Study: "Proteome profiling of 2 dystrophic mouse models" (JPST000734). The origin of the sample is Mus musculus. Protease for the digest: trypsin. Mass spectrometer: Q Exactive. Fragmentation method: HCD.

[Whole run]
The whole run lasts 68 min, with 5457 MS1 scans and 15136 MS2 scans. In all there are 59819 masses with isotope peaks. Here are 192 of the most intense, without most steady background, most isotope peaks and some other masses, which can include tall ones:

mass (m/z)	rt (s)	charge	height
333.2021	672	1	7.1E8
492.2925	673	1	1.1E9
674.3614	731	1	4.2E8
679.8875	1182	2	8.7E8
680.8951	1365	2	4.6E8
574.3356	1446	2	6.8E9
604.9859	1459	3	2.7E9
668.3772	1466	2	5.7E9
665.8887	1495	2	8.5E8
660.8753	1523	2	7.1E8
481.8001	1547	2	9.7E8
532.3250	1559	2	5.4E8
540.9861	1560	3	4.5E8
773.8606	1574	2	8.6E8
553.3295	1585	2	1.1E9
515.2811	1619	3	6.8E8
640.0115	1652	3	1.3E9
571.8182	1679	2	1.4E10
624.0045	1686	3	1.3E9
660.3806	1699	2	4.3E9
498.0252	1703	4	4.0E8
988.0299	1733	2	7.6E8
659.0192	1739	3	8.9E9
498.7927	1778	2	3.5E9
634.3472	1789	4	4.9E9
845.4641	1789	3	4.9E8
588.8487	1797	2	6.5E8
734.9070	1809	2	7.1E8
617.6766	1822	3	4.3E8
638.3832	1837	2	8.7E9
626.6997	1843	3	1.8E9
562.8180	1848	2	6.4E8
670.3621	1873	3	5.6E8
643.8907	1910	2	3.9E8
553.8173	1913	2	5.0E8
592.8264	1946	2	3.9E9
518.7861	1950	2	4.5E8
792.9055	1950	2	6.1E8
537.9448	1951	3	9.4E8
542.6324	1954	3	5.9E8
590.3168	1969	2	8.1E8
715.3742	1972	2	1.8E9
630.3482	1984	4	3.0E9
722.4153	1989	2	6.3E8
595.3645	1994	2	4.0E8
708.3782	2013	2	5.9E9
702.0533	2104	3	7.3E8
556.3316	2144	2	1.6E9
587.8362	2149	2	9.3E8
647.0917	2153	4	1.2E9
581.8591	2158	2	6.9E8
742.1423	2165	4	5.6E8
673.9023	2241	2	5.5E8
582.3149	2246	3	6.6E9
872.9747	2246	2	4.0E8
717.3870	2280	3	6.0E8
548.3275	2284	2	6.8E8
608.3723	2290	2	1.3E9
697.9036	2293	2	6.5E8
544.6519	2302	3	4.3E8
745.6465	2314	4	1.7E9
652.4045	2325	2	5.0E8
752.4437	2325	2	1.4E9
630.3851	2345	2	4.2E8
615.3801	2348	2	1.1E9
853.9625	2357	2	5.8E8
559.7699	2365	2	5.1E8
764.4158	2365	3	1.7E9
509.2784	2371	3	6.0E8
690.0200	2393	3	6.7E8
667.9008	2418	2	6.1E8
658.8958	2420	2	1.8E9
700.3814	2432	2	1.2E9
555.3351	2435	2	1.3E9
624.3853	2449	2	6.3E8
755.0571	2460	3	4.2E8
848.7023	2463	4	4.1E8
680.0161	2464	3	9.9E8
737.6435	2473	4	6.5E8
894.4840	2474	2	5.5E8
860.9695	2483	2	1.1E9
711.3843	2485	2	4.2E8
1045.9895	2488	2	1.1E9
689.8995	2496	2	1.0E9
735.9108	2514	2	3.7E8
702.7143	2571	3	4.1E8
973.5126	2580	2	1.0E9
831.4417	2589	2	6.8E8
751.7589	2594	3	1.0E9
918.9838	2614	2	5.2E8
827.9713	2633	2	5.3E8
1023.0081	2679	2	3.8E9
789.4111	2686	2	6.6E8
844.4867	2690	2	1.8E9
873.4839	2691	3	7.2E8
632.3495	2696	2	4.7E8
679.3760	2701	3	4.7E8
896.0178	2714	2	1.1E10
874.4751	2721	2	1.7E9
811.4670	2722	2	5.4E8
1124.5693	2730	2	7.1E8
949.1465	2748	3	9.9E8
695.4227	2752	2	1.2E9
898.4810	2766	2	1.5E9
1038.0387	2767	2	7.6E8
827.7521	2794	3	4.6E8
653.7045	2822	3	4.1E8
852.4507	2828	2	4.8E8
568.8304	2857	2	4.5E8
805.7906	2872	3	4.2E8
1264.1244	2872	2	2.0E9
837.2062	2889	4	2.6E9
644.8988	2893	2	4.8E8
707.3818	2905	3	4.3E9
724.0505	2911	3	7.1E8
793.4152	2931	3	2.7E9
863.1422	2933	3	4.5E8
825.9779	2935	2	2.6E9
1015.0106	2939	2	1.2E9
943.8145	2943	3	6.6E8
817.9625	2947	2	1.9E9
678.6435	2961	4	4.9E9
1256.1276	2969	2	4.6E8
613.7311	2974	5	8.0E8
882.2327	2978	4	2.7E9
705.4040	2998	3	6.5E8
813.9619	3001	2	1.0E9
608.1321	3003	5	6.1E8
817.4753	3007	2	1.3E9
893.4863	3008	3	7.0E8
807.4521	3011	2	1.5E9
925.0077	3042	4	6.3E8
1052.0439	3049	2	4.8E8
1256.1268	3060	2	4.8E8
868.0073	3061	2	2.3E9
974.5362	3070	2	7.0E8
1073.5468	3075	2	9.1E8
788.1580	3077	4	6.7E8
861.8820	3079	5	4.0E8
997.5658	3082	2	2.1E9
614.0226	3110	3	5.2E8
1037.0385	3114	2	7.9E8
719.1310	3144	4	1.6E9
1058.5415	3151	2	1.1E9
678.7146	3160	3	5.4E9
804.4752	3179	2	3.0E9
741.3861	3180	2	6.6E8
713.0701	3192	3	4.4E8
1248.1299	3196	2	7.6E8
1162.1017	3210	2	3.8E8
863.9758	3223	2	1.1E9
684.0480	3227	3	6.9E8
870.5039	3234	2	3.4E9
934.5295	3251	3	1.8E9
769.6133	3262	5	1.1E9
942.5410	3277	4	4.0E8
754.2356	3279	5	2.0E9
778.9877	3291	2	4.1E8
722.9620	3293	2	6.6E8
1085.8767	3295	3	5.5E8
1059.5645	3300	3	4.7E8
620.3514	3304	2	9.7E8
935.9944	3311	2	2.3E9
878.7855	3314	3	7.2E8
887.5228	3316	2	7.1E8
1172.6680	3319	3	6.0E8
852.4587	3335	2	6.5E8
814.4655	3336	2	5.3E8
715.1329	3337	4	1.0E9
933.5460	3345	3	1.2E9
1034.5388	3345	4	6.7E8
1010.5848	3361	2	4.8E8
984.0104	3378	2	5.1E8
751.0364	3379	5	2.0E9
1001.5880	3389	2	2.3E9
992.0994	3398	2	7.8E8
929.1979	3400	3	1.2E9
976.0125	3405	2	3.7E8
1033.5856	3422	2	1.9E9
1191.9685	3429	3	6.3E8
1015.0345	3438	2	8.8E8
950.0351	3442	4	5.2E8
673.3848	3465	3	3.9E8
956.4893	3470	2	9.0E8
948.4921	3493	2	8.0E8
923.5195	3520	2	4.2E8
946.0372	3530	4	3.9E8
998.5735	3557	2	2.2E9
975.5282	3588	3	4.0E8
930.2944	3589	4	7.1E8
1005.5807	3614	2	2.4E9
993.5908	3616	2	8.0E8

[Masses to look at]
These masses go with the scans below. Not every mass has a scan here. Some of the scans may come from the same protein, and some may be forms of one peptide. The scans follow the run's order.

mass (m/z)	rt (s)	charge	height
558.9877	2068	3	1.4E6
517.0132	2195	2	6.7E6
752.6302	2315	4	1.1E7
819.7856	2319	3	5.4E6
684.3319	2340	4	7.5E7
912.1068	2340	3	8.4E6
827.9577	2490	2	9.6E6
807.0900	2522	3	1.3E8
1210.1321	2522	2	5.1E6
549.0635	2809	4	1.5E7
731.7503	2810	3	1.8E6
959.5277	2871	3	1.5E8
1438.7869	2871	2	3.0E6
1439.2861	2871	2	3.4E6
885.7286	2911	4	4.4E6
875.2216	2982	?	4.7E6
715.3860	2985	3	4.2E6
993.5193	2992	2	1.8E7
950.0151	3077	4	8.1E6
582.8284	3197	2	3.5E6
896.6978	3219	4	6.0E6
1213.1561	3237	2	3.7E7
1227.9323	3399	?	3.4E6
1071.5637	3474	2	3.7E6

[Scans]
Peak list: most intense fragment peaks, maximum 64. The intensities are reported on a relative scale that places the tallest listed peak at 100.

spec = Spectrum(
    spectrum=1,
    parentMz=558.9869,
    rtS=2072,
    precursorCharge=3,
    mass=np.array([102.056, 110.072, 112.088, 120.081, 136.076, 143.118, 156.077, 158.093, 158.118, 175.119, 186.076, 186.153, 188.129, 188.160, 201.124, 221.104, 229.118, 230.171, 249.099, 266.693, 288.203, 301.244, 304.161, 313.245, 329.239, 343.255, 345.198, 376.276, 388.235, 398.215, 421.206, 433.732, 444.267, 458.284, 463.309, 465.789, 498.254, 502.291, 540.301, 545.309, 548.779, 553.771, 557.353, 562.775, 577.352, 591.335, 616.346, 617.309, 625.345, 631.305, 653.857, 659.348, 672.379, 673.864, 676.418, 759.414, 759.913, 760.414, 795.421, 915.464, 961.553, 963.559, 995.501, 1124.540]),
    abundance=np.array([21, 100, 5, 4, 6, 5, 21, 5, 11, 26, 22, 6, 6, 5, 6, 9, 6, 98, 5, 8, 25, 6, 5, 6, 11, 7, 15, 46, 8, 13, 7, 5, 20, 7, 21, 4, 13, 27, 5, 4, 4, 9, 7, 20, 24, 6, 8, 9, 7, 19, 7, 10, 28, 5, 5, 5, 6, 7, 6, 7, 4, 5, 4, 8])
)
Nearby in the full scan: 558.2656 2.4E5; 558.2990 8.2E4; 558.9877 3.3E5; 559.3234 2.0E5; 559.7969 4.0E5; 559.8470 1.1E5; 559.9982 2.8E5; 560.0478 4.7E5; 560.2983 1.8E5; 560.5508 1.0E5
Potential peptides: {"[+229.1629]-VDIDVENERK[+229.1629]": "near certain, 99%"}
Fragment annotation: y1 (376.276); y2 2+ (266.693); y4 2+ (388.235); y6 2+ (502.291); y8 2+ (616.346); y9 2+ (673.864); b1 (329.239); b2 (444.267); b3 (557.353); b4 (672.379); a1 (301.244); E immonium (102.056); R-NH3 immonium (112.088); tag ion (230.171)

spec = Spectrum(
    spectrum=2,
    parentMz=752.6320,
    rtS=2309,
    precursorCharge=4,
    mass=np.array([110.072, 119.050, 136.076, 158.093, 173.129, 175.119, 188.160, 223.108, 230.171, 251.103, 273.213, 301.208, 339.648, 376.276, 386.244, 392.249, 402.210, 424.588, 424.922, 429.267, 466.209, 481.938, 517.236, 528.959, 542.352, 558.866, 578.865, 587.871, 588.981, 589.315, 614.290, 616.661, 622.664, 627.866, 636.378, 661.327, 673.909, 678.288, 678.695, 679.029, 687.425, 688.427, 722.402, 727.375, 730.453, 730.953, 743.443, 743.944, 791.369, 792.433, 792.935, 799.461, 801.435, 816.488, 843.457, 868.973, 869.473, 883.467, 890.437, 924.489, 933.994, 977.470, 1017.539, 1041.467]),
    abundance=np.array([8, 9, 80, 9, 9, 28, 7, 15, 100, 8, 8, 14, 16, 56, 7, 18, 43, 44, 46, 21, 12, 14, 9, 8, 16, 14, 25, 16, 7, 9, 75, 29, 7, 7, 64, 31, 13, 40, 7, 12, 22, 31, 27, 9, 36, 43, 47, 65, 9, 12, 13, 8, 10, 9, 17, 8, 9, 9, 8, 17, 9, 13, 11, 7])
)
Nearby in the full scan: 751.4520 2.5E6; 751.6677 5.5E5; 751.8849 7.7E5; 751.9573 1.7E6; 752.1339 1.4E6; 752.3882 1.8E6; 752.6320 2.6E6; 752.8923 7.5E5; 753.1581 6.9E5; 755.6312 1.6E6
Potential peptides: {"[+229.1629]-K[+229.1629]ANIRDN[+0.9840]GDGTYTVSYLPDM[+15.9949]SGR at M+2": "toss-up, 50%"}
Fragment annotation: y1 (175.119); y4 (466.209); y6 (678.288); y6 2+ (339.648); y7 (791.369); y9 (1041.467); b6 2+ (578.865); b6 3+ (386.244); b7 2+ (636.378); b7 3+ (424.588); b9 2+ (722.402); b9 3+ (481.938); b11 2+ (801.435); b12 3+ (588.981); b13 3+ (622.664); y1-NH3 (158.093); y4-CH4SO (402.210); y5-CH4SO (517.236); y6-CH4SO (614.290); y7-CH4SO (727.375); y8-CH4SO (890.437); y9-CH4SO (977.470); b7-NH3 2+ (627.866); b11-H2O 2+ (792.433); b13-H2O 2+ (924.489); b15-H2O 2+ (1017.539); Y immonium (136.076); tag ion (230.171); b7 3+ M+1 (424.922); b12 3+ M+1 (589.315); b11-H2O 2+ M+1 (792.935)

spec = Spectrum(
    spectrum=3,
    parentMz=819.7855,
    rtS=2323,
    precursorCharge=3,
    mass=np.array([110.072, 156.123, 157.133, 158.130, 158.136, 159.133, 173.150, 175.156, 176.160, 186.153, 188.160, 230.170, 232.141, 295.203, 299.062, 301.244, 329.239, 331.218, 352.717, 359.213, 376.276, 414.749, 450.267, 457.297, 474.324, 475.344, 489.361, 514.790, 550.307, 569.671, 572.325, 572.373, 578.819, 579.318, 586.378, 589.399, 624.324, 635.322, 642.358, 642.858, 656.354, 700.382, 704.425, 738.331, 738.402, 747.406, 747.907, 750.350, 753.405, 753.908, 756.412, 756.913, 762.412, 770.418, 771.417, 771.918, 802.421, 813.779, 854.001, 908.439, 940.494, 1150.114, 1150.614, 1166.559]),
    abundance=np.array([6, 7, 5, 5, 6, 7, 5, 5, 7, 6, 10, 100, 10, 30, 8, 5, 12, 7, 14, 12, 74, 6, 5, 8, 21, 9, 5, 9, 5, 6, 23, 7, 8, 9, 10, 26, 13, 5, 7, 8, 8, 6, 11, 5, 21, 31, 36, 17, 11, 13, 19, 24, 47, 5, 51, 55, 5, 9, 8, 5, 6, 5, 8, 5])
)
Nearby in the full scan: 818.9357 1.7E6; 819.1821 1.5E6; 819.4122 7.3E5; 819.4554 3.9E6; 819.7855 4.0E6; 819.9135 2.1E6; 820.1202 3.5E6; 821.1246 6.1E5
Potential peptides: {"[+229.1629]-EFEDK[+229.1629]GFVQVDDGRK[+229.1629] at M+1": "near certain, 99%"}
Fragment annotation: y1 (376.276); y3 (589.399); y3 2+ (295.203); y4 (704.425); y4 2+ (352.717); y11 2+ (854.001); b1 (359.213); b3 (635.322); b4 (750.350); b7 2+ (656.354); y3-NH3 (572.373); y5-NH3 (802.421); y7-H2O 2+ (514.790); a1 (331.218); p-NH3 3+ (813.779); tag ion (230.170)

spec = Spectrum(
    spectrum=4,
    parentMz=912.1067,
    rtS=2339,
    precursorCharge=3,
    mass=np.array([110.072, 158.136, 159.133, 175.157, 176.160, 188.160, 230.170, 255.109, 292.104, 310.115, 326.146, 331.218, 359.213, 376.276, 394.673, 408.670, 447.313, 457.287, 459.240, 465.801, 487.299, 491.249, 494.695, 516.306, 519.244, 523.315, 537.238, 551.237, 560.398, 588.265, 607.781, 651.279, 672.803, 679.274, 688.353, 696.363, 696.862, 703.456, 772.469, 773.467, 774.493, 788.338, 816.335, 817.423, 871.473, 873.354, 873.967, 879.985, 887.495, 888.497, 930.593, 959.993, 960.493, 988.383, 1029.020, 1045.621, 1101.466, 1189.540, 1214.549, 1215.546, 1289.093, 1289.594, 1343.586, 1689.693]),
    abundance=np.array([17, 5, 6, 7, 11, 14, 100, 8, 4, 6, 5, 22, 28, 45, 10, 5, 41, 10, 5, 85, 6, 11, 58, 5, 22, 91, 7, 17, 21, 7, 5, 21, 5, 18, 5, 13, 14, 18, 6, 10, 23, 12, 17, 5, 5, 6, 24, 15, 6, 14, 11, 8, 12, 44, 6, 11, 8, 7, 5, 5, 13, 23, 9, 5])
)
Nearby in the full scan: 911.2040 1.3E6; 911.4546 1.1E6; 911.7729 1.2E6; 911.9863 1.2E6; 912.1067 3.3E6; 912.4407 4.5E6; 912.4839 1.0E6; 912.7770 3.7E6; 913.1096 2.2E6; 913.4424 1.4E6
Potential peptides: {"[+229.1629]-EC[+57.0215]C[+57.0215]HGDLLEC[+57.0215]ADDRAE[+14.0157]LAK[+229.1629]": "very likely, 90%"}
Fragment annotation: y1 (376.276); y2 (447.313); y3 (560.398); y4 (703.456); y5 (774.493); y6 (930.593); y6 2+ (465.801); y7 (1045.621); y7 2+ (523.315); y10 2+ (696.363); y12 2+ (817.423); y13 2+ (873.967); y15 2+ (959.993); b1 (359.213); b2 (519.244); b3 (679.274); b4 (816.335); b4 2+ (408.670); b5 (873.354); b6 (988.383); b6 2+ (494.695); b7 (1101.466); b7 2+ (551.237); b8 (1214.549); b8 2+ (607.781); b9 (1343.586); b12 (1689.693); y6-NH3 2+ (457.287); a1 (331.218); a2 (491.249); a3 (651.279); a4 (788.338); internal HGD (310.115); H immonium (110.072); tag ion (230.170); y10 2+ M+1 (696.862); y15 2+ M+1 (960.493); b8 M+1 (1215.546)

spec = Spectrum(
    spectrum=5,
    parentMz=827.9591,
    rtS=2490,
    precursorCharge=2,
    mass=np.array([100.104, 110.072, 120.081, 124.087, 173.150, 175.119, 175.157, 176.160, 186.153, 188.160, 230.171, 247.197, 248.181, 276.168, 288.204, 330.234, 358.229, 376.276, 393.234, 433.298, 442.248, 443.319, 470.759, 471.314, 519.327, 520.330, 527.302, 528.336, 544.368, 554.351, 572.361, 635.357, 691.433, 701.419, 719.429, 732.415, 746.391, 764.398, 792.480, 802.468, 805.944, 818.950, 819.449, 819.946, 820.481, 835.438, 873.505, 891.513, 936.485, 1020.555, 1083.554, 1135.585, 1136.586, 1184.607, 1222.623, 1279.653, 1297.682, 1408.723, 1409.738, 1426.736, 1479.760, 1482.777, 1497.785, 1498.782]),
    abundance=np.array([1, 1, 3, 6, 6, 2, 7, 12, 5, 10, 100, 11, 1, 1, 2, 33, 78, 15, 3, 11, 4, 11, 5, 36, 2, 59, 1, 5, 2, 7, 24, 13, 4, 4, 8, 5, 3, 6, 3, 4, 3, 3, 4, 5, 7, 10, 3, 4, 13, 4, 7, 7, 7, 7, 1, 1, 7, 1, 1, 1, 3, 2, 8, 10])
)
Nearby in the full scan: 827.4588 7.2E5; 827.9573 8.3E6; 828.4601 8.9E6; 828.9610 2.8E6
Potential peptides: {"[+229.1629]-QLTFTAEDSGK[+229.1629]": "near certain, 99%"}
Fragment annotation: y1 (376.276); y2 (433.298); y3 (520.330); y4 (635.357); y5 (764.398); y6 (835.438); y7 (936.485); y8 (1083.554); y9 (1184.607); y10 (1297.682); b1 (358.229); b2 (471.314); b3 (572.361); b4 (719.429); b5 (820.481); b6 (891.513); b7 (1020.555); b8 (1135.585); b9 (1222.623); y5-H2O (746.391); b3-H2O (554.351); b4-H2O (701.419); b5-H2O (802.468); b6-H2O (873.505); a1 (330.234); a2 (443.319); a3 (544.368); a4 (691.433); a5 (792.480); p-H2O 2+ (818.950); p-NH3 2+ (819.449); F immonium (120.081); tag ion (230.171); p-NH3 2+ M+1 (819.946); b8 M+1 (1136.586)

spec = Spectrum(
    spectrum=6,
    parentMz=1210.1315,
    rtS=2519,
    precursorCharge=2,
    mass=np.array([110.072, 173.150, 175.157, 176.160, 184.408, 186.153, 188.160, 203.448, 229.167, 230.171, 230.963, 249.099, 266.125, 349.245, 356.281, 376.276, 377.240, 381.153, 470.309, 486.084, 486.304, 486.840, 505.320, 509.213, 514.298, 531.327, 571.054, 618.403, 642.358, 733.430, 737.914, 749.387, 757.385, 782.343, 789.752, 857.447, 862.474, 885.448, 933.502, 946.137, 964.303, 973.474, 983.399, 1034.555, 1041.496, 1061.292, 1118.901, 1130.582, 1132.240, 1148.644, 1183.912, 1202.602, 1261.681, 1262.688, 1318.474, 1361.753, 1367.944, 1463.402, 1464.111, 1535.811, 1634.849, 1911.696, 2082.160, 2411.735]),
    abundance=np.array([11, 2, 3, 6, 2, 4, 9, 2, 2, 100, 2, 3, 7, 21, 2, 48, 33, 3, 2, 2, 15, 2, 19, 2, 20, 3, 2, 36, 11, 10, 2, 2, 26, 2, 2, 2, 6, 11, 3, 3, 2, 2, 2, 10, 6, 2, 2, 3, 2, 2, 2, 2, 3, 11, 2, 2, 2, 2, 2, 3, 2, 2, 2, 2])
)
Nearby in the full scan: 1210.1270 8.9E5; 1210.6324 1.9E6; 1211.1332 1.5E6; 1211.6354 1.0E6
Potential peptides: {"[+229.1629]-FHQDQSSVGGLTAEDIEK[+229.1629]": "near certain, 99%"}
Fragment annotation: y1 (376.276); y2 (505.320); y3 (618.403); y4 (733.430); y5 (862.474); y6 (933.502); y7 (1034.555); y10 (1261.681); b1 (377.240); b2 (514.298); b3 (642.358); b4 (757.385); b5 (885.448); b7-H2O (1041.496); a1 (349.245); a2 (486.304); a5 (857.447); internal HQ (266.125); internal HQD (381.153); internal HQDQ (509.213); H immonium (110.072); tag ion (230.171)

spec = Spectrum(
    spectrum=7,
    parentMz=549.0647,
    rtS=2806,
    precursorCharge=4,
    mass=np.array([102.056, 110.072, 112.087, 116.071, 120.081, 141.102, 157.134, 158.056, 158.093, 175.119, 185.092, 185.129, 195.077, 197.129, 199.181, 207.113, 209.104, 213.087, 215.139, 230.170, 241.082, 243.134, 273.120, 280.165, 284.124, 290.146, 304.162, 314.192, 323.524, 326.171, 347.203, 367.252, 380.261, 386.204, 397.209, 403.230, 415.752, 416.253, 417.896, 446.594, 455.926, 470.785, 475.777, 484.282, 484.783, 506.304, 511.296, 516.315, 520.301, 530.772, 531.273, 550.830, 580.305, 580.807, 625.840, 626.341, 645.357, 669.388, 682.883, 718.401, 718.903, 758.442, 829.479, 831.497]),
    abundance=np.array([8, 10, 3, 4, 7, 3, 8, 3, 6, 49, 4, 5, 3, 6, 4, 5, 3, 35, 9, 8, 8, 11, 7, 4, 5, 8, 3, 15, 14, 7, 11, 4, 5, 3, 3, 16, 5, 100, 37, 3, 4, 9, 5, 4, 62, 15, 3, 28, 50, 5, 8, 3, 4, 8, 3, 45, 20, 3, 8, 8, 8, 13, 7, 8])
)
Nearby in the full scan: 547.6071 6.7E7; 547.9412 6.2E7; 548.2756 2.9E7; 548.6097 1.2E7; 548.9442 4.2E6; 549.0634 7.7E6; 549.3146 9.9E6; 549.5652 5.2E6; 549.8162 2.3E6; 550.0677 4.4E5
Potential peptides: {"[+229.1629]-EK[+229.1629]DHAPDLALELIDR": "near certain, 99%"}
Fragment annotation: y1 (175.119); y2 (290.146); y3 (403.230); y4 (516.315); y5 (645.357); y6 (758.442); y7 (829.479); b3 (831.497); b3 2+ (416.253); b4 2+ (484.783); b4 3+ (323.524); b5 2+ (520.301); b5 3+ (347.203); b7 2+ (626.341); b7 3+ (417.896); b8 2+ (682.883); b9 2+ (718.401); y1-NH3 (158.093); y2-NH3 (273.120); y3-NH3 (386.204); b4-H2O 2+ (475.777); b5-H2O 2+ (511.296); internal LA-CO (157.134); internal PD-CO (185.092); internal LA (185.129); internal HA (209.104); internal PD (213.087); internal LE-CO (215.139); internal LE (243.134); internal APD (284.124); internal PDL (326.171); internal APDL (397.209); E immonium (102.056); H immonium (110.072); R-NH3 immonium (112.087); tag ion (230.170); b9 2+ M+1 (718.903)

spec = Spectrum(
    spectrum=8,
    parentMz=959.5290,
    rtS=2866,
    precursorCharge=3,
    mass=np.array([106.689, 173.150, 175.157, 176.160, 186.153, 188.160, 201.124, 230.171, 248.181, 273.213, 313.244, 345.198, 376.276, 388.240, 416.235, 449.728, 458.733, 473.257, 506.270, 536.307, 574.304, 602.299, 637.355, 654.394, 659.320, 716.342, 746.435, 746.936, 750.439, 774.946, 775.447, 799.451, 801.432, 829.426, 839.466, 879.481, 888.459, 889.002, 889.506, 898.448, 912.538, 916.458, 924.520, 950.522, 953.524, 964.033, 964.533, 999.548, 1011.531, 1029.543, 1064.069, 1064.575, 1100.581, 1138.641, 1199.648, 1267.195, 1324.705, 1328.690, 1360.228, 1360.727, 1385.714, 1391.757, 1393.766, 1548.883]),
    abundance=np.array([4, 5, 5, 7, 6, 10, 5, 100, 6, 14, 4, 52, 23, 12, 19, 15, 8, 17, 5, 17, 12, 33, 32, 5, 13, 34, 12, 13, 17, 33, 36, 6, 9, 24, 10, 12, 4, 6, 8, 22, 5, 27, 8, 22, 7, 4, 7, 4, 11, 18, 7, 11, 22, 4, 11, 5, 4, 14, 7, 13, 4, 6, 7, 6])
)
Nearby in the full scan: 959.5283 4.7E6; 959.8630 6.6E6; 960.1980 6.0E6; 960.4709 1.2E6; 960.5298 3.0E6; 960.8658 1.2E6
Potential peptides: {"[+229.1629]-DAGEGGLSLAVEGPSK[+229.1629]AEITC[+57.0215]K[+229.1629]": "near certain, 99%"}
Fragment annotation: y1 (376.276); y2 (536.307); y3 (637.355); y4 (750.439); y5 (879.481); y6 (950.522); y7 2+ (654.394); y9 2+ (746.435); y10 (1548.883); y10 2+ (774.946); y11 2+ (839.466); y12 2+ (889.002); y13 2+ (924.520); b1 (345.198); b2 (416.235); b3 (473.257); b4 (602.299); b5 (659.320); b6 (716.342); b7 (829.426); b8 (916.458); b9 (1029.543); b10 (1100.581); b11 (1199.648); b12 (1328.690); b13 (1385.714); b16 2+ (964.033); b17 2+ (999.548); b18 2+ (1064.069); b8-H2O (898.448); b9-H2O (1011.531); a2 (388.240); a4 (574.304); a7 (801.432); a8 (888.459); p-H2O 3+ (953.524); internal LS (201.124); tag ion (230.171); y9 2+ M+1 (746.936); y10 2+ M+1 (775.447); y12 2+ M+1 (889.506); b16 2+ M+1 (964.533); b18 2+ M+1 (1064.575)

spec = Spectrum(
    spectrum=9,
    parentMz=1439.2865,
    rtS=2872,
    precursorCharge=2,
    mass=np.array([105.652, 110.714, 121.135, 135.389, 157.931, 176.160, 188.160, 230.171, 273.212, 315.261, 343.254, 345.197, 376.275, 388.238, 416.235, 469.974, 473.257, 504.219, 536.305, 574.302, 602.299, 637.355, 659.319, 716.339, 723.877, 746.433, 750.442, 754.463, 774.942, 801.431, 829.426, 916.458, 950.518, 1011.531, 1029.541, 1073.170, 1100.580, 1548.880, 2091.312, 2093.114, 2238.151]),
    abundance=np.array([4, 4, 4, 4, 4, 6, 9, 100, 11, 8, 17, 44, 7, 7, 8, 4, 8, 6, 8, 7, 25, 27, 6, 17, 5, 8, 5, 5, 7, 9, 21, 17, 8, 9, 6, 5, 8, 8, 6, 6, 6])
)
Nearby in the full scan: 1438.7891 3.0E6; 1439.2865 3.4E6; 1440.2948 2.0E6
Potential peptides: {"[+229.1629]-DAGEGGLSLAVEGPSK[+229.1629]AEITC[+57.0215]K[+229.1629] at M+1": "near certain, 99%"}
Fragment annotation: y1 (376.275); y2 (536.305); y3 (637.355); y4 (750.442); y6 (950.518); y10 (1548.880); b1 (345.197); b2 (416.235); b3 (473.257); b4 (602.299); b5 (659.319); b6 (716.339); b7 (829.426); b8 (916.458); b9 (1029.541); b10 (1100.580); b9-H2O (1011.531); a2 (388.238); a4 (574.302); a7 (801.431); tag ion (230.171)

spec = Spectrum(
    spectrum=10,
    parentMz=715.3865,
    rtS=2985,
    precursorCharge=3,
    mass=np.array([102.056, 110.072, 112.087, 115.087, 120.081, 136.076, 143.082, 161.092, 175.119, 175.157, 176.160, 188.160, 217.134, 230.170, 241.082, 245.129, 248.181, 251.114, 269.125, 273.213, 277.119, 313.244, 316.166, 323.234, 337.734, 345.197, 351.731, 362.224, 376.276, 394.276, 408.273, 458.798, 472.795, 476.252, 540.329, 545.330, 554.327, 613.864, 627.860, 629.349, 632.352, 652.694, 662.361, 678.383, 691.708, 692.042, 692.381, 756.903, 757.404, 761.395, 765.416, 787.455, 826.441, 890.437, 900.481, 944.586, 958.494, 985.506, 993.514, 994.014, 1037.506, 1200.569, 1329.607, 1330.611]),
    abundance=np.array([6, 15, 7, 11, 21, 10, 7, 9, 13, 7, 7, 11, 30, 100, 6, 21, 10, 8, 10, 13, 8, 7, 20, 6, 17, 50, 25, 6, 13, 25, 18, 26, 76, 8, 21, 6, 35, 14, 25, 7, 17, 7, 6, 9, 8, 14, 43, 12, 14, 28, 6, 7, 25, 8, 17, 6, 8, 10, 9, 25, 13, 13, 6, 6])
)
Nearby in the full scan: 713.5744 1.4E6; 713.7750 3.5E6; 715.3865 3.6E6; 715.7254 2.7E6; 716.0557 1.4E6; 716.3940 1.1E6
Potential peptides: {"[+229.1629]-DK[+229.1629]LEYFEERPFAAA": "near certain, 99%"}
Fragment annotation: y2 (161.092); y5 (476.252); y6 (632.352); y7 (761.395); y8 (890.437); y9 (1037.506); y10 (1200.569); y11 (1329.607); y13 2+ (900.481); b1 (345.197); b2 2+ (351.731); b3 2+ (408.273); b4 (944.586); b4 2+ (472.795); b5 2+ (554.327); b6 2+ (627.860); b7 2+ (692.381); b8 2+ (756.903); y2-H2O (143.082); b9-NH3 2+ (826.441); internal PF-CO (217.134); internal PF (245.129); internal FE (277.119); internal PFA (316.166); E immonium (102.056); R-NH3 immonium (112.087); F immonium (120.081); Y immonium (136.076); tag ion (230.170); b8 2+ M+1 (757.404); y11 M+1 (1330.611)

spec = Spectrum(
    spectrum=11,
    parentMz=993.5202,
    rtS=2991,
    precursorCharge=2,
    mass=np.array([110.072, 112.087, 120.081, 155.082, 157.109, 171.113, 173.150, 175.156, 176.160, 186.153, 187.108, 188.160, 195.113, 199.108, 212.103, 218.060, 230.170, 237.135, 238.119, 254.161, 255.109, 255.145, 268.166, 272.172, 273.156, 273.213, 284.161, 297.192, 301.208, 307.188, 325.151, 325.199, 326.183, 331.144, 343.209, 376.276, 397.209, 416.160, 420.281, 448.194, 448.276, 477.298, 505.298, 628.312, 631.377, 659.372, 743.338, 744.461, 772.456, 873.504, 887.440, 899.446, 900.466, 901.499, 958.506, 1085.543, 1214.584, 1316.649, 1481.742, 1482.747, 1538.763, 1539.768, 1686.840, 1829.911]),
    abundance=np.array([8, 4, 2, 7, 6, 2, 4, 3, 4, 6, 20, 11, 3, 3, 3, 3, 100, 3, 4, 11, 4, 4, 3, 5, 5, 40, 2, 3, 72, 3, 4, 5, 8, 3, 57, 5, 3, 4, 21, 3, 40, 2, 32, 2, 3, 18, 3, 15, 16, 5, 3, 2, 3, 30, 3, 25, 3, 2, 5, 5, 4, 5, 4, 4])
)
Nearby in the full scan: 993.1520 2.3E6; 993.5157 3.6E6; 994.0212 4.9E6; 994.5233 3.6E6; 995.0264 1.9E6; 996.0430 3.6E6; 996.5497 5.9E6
Potential peptides: {"[+229.1629]-AFGPGLEPTGC[+57.0215]IVDRPA": "near certain, 99%"}
Fragment annotation: y2 (187.108); y3 (343.209); y8 (887.440); y10 (1085.543); y11 (1214.584); y14 (1481.742); y15 (1538.763); b1 (301.208); b2 (448.276); b3 (505.298); b5 (659.372); b6 (772.456); b7 (901.499); b11 (1316.649); b15 2+ (900.466); y3-H2O (325.199); y3-NH3 (326.183); a1 (273.213); a2 (420.281); a3 (477.298); a5 (631.377); a6 (744.461); a7 (873.504); internal GP (155.082); internal GL (171.113); internal PT (199.108); internal GPG (212.103); internal GC[+57.0215] (218.060); internal RP (254.161); internal PGL (268.166); internal GC[+57.0215]I (331.144); internal PGLE (397.209); internal PTGC[+57.0215] (416.160); internal PTGC[+57.0215]IV (628.312); R-NH3 immonium (112.087); F immonium (120.081); tag ion (230.170); y14 M+1 (1482.747); y15 M+1 (1539.768)

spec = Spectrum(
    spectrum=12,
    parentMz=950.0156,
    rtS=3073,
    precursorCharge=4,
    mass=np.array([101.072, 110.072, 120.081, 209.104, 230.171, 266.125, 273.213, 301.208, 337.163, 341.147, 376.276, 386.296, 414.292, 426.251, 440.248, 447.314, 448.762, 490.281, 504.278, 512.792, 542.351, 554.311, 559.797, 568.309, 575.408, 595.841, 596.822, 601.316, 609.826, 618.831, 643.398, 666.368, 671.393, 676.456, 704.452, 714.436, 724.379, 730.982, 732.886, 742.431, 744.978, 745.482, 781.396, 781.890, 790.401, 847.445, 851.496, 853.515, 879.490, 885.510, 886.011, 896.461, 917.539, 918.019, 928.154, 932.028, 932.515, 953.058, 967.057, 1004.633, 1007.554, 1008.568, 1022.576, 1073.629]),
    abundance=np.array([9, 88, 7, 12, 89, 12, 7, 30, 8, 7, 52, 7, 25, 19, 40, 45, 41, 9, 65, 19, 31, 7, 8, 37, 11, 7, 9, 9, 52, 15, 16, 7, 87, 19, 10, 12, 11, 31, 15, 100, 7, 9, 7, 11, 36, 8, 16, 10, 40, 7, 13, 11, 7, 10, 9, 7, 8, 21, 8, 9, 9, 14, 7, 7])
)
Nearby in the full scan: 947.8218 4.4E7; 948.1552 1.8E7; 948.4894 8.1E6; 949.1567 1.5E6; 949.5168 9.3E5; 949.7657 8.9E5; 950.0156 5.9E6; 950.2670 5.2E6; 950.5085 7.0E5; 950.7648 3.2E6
Potential peptides: {"[+229.1629]-ALQEAHQQALDDLQAEEDK[+100.0160]VNTLTK[+229.1629]AK[+229.1629] at M+2": "long shot, 20%", "[+229.1629]-ALQEAHQQALDDLQ[+0.9840]AEEDK[+100.0160]VNTLTK[+229.1629]AK[+229.1629] at M+1": "long shot, 15%", "[+229.1629]-ALQEAHQQALDDLQAEEDK[+100.0160]VN[+0.9840]TLTK[+229.1629]AK[+229.1629] at M+1": "long shot, 5%"}
Fragment annotation (top candidate): y1 (376.276); y2 (447.314); b1 (301.208); b2 (414.292); b3 (542.351); b4 (671.393); b5 (742.431); b6 (879.490); b6 2+ (440.248); b7 (1007.554); b7 2+ (504.278); b8 2+ (568.309); b8-NH3 2+ (559.797); a1 (273.213); a2 (386.296); a4 (643.398); a5 (714.436); a6 (851.496); internal AH (209.104); internal HQ (266.125); internal AHQ (337.163); Q immonium (101.072); H immonium (110.072); tag ion (230.171)

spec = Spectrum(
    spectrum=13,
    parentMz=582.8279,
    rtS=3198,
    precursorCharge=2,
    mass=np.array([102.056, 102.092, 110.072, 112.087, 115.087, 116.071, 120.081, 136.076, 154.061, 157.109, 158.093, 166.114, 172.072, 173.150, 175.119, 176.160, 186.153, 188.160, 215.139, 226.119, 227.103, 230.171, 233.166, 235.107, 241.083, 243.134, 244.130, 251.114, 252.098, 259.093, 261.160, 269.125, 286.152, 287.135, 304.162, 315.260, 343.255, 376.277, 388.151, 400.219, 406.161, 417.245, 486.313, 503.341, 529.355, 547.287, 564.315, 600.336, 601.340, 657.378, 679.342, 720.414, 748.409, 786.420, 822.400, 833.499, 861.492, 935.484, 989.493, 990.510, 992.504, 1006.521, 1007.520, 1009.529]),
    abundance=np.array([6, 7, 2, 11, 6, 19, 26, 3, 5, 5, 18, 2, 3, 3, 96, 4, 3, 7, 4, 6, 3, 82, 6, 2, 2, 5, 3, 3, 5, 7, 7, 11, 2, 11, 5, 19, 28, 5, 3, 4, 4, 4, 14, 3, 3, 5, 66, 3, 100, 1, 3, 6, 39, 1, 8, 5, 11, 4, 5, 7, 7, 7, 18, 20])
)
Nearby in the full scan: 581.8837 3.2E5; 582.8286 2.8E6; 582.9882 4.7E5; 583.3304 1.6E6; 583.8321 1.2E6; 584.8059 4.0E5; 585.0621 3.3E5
Potential peptides: {"[+229.1629]-IE[+14.0157]DFLER": "very likely, 90%"}
Fragment annotation: y1 (175.119); y2 (304.162); y3 (417.245); y4 (564.315); y5 (679.342); y6 (822.400); b1 (343.255); b2 (486.313); b3 (601.340); b4 (748.409); b5 (861.492); y1-H2O (157.109); y1-NH3 (158.093); y2-H2O (286.152); y2-NH3 (287.135); y3-NH3 (400.219); y4-NH3 (547.287); a1 (315.260); a4 (720.414); a5 (833.499); internal LE-CO (215.139); internal FL-CO (233.166); internal E[+14.0157]D-H2O (241.083); internal LE (243.134); internal E[+14.0157]D (259.093); internal FL (261.160); internal E[+14.0157]DF-H2O (388.151); internal E[+14.0157]DF (406.161); E immonium (102.056); R-NH3 immonium (112.087); F immonium (120.081); tag ion (230.171)

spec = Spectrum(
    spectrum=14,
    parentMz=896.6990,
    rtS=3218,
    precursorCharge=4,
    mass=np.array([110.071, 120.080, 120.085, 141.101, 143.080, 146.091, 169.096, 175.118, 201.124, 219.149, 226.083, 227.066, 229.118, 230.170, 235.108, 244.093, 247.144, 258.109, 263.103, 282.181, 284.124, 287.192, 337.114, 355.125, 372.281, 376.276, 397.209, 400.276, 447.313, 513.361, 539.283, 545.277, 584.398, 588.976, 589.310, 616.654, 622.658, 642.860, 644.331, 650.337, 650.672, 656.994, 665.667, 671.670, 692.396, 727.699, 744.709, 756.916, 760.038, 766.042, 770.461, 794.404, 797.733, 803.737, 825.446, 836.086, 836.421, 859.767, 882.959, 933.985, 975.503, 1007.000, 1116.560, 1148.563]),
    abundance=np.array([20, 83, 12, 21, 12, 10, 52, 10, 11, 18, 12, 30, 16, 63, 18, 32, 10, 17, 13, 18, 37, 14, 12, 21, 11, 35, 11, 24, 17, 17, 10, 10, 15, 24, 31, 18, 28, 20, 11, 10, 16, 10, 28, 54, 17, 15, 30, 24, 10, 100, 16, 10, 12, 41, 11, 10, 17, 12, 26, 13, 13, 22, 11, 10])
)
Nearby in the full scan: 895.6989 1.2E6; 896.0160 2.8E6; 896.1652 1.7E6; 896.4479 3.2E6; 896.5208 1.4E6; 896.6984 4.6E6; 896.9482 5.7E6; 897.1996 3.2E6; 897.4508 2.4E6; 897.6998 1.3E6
Potential peptides: no peptide assigned

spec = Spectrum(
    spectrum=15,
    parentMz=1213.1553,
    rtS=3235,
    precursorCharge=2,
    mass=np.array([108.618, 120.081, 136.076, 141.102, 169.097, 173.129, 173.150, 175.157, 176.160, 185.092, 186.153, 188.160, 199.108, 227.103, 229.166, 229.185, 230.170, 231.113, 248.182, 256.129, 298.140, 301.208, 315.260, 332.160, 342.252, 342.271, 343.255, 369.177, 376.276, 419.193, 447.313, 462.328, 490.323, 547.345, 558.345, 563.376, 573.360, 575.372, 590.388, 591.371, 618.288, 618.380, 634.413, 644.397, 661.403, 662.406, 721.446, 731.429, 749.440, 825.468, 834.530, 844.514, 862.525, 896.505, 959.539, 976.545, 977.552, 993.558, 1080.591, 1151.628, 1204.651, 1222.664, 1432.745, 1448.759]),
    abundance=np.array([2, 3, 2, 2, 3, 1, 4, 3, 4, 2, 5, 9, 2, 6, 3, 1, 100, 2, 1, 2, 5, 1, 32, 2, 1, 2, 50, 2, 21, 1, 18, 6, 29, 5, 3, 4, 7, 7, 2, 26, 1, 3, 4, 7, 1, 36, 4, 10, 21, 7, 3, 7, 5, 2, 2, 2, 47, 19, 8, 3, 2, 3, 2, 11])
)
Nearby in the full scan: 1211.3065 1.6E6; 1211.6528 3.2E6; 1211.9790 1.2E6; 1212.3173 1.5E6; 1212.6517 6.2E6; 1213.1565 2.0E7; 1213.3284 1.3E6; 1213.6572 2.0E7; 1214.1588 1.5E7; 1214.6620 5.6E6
Potential peptides: {"[+229.1629]-IFTASLDPEAASPAYSQAK[+229.1629]": "near certain, 99%"}
Fragment annotation: y1 (376.276); y2 (447.313); y3 (575.372); y5 (825.468); y6 (896.505); y7 (993.558); y8 (1080.591); y9 (1151.628); y10 (1222.664); y12 (1448.759); b1 (343.255); b2 (490.323); b3 (591.371); b4 (662.406); b5 (749.440); b6 (862.525); b7 (977.552); b12 (1432.745); y3-NH3 (558.345); b3-H2O (573.360); b4-H2O (644.397); b5-H2O (731.429); b6-H2O (844.514); b7-H2O (959.539); a1 (315.260); a2 (462.328); a3 (563.376); a4 (634.413); a5 (721.446); a6 (834.530); p-NH3 2+ (1204.651); internal PA-CO (141.102); internal PA (169.097); internal SP (185.092); internal PE-CO (199.108); internal PE (227.103); internal ASP (256.129); internal PEA (298.140); internal PAY (332.160); internal PEAA (369.177); internal SPAY (419.193); internal PAYSQA (618.288); F immonium (120.081); Y immonium (136.076); tag ion (230.170)

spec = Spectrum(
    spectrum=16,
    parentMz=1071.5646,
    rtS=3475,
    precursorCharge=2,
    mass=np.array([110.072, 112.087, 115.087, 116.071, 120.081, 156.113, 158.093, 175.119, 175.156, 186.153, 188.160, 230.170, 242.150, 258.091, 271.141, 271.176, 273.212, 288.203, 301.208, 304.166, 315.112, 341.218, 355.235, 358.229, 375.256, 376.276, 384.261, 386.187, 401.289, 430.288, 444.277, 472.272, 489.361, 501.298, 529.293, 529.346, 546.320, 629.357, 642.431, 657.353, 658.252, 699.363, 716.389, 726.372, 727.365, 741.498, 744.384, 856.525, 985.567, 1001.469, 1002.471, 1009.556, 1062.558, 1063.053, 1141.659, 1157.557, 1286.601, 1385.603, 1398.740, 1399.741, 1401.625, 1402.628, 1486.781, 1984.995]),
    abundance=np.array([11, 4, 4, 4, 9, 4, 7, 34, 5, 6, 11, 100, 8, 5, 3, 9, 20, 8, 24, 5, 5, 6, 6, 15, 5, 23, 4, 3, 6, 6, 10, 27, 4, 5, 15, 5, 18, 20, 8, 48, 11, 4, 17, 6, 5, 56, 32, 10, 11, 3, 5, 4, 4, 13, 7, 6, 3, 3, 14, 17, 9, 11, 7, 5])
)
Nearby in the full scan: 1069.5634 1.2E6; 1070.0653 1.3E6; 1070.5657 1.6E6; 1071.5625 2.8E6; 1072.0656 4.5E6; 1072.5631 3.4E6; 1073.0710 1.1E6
Potential peptides: {"[+229.1629]-AGNGQSPC[+57.0215]GVEDVLQLLR": "near certain, 99%"}
Fragment annotation: y1 (175.119); y2 (288.203); y3 (401.289); y4 (529.346); y5 (642.431); y6 (741.498); y7 (856.525); y8 (985.567); y10 (1141.659); y12 (1398.740); b1 (301.208); b2 (358.229); b3 (472.272); b4 (529.293); b5 (657.353); b6 (744.384); b8 (1001.469); b10 (1157.557); b11 (1286.601); b12 (1401.625); y1-NH3 (158.093); y2-NH3 (271.176); y3-NH3 (384.261); b6-H2O (726.372); b6-NH3 (727.365); a1 (273.212); a3 (444.277); a4 (501.298); a5 (629.357); a6 (716.389); p-H2O 2+ (1062.558); p-NH3 2+ (1063.053); internal LQ (242.150); internal PC[+57.0215] (258.091); internal PC[+57.0215]G (315.112); internal VLQ (341.218); internal LQL (355.235); internal PC[+57.0215]GVED (658.252); R-NH3 immonium (112.087); tag ion (230.170); y12 M+1 (1399.741); b12 M+1 (1402.628)

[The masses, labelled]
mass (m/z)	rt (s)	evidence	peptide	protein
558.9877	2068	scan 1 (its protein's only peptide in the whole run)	[+229.1629]-VDIDVENERK[+229.1629]	Interferon-gamma-inducible GTPase Ifgga4 protein (G3UWE2) (rests on one peptide)
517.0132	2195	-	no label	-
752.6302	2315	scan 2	[+229.1629]-K[+229.1629]ANIRDN[+0.9840]GDGTYTVSYLPDM[+15.9949]SGR at M+2 (uncertain)	Flnc, if the peptide is right
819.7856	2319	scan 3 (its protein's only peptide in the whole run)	[+229.1629]-EFEDK[+229.1629]GFVQVDDGRK[+229.1629] at M+1	Rars1 (rests on one peptide)
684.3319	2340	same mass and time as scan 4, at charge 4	[+229.1629]-EC[+57.0215]C[+57.0215]HGDLLEC[+57.0215]ADDRAE[+14.0157]LAK[+229.1629]	Alb
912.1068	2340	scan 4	[+229.1629]-EC[+57.0215]C[+57.0215]HGDLLEC[+57.0215]ADDRAE[+14.0157]LAK[+229.1629]	Alb
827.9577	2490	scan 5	[+229.1629]-QLTFTAEDSGK[+229.1629]	Tsnax
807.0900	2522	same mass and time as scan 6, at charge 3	[+229.1629]-FHQDQSSVGGLTAEDIEK[+229.1629]	Coq8a
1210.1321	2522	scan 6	[+229.1629]-FHQDQSSVGGLTAEDIEK[+229.1629]	Coq8a
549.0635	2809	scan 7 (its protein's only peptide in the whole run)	[+229.1629]-EK[+229.1629]DHAPDLALELIDR	Plcd4 (rests on one peptide)
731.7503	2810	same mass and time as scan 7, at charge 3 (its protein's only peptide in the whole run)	[+229.1629]-EK[+229.1629]DHAPDLALELIDR	Plcd4 (rests on one peptide)
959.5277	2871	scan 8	[+229.1629]-DAGEGGLSLAVEGPSK[+229.1629]AEITC[+57.0215]K[+229.1629]	Flnc
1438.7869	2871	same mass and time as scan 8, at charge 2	[+229.1629]-DAGEGGLSLAVEGPSK[+229.1629]AEITC[+57.0215]K[+229.1629]	Flnc
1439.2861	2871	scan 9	[+229.1629]-DAGEGGLSLAVEGPSK[+229.1629]AEITC[+57.0215]K[+229.1629] at M+1	Flnc
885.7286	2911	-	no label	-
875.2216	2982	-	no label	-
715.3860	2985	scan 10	[+229.1629]-DK[+229.1629]LEYFEERPFAAA	Coq8a
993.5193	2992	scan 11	[+229.1629]-AFGPGLEPTGC[+57.0215]IVDRPA	Flnc
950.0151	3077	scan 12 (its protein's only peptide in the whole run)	[+229.1629]-ALQEAHQQALDDLQAEEDK[+100.0160]VNTLTK[+229.1629]AK[+229.1629] at M+2 (only a guess)	Myh7, if the peptide is right (rests on one peptide)
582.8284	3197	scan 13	[+229.1629]-IE[+14.0157]DFLER	Rps9
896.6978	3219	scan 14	no label	-
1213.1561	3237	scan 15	[+229.1629]-IFTASLDPEAASPAYSQAK[+229.1629]	Myo18a
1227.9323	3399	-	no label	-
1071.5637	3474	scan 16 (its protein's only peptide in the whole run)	[+229.1629]-AGNGQSPC[+57.0215]GVEDVLQLLR	Hectd1 (rests on one peptide)

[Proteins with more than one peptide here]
- Scans 6 and 10: 2 peptides of Atypical kinase COQ8A, mitochondrial (Coq8a, Q60936). These scans cover residues 160-177 and 323-336 of its 645 residues.
- Scans 8, 9 and 11: 2 peptides of Filamin-C (Flnc, Q8VHX6). These scans cover residues 673-689 and 1887-1908 of its 2726 residues. Scan 2 may belong here too.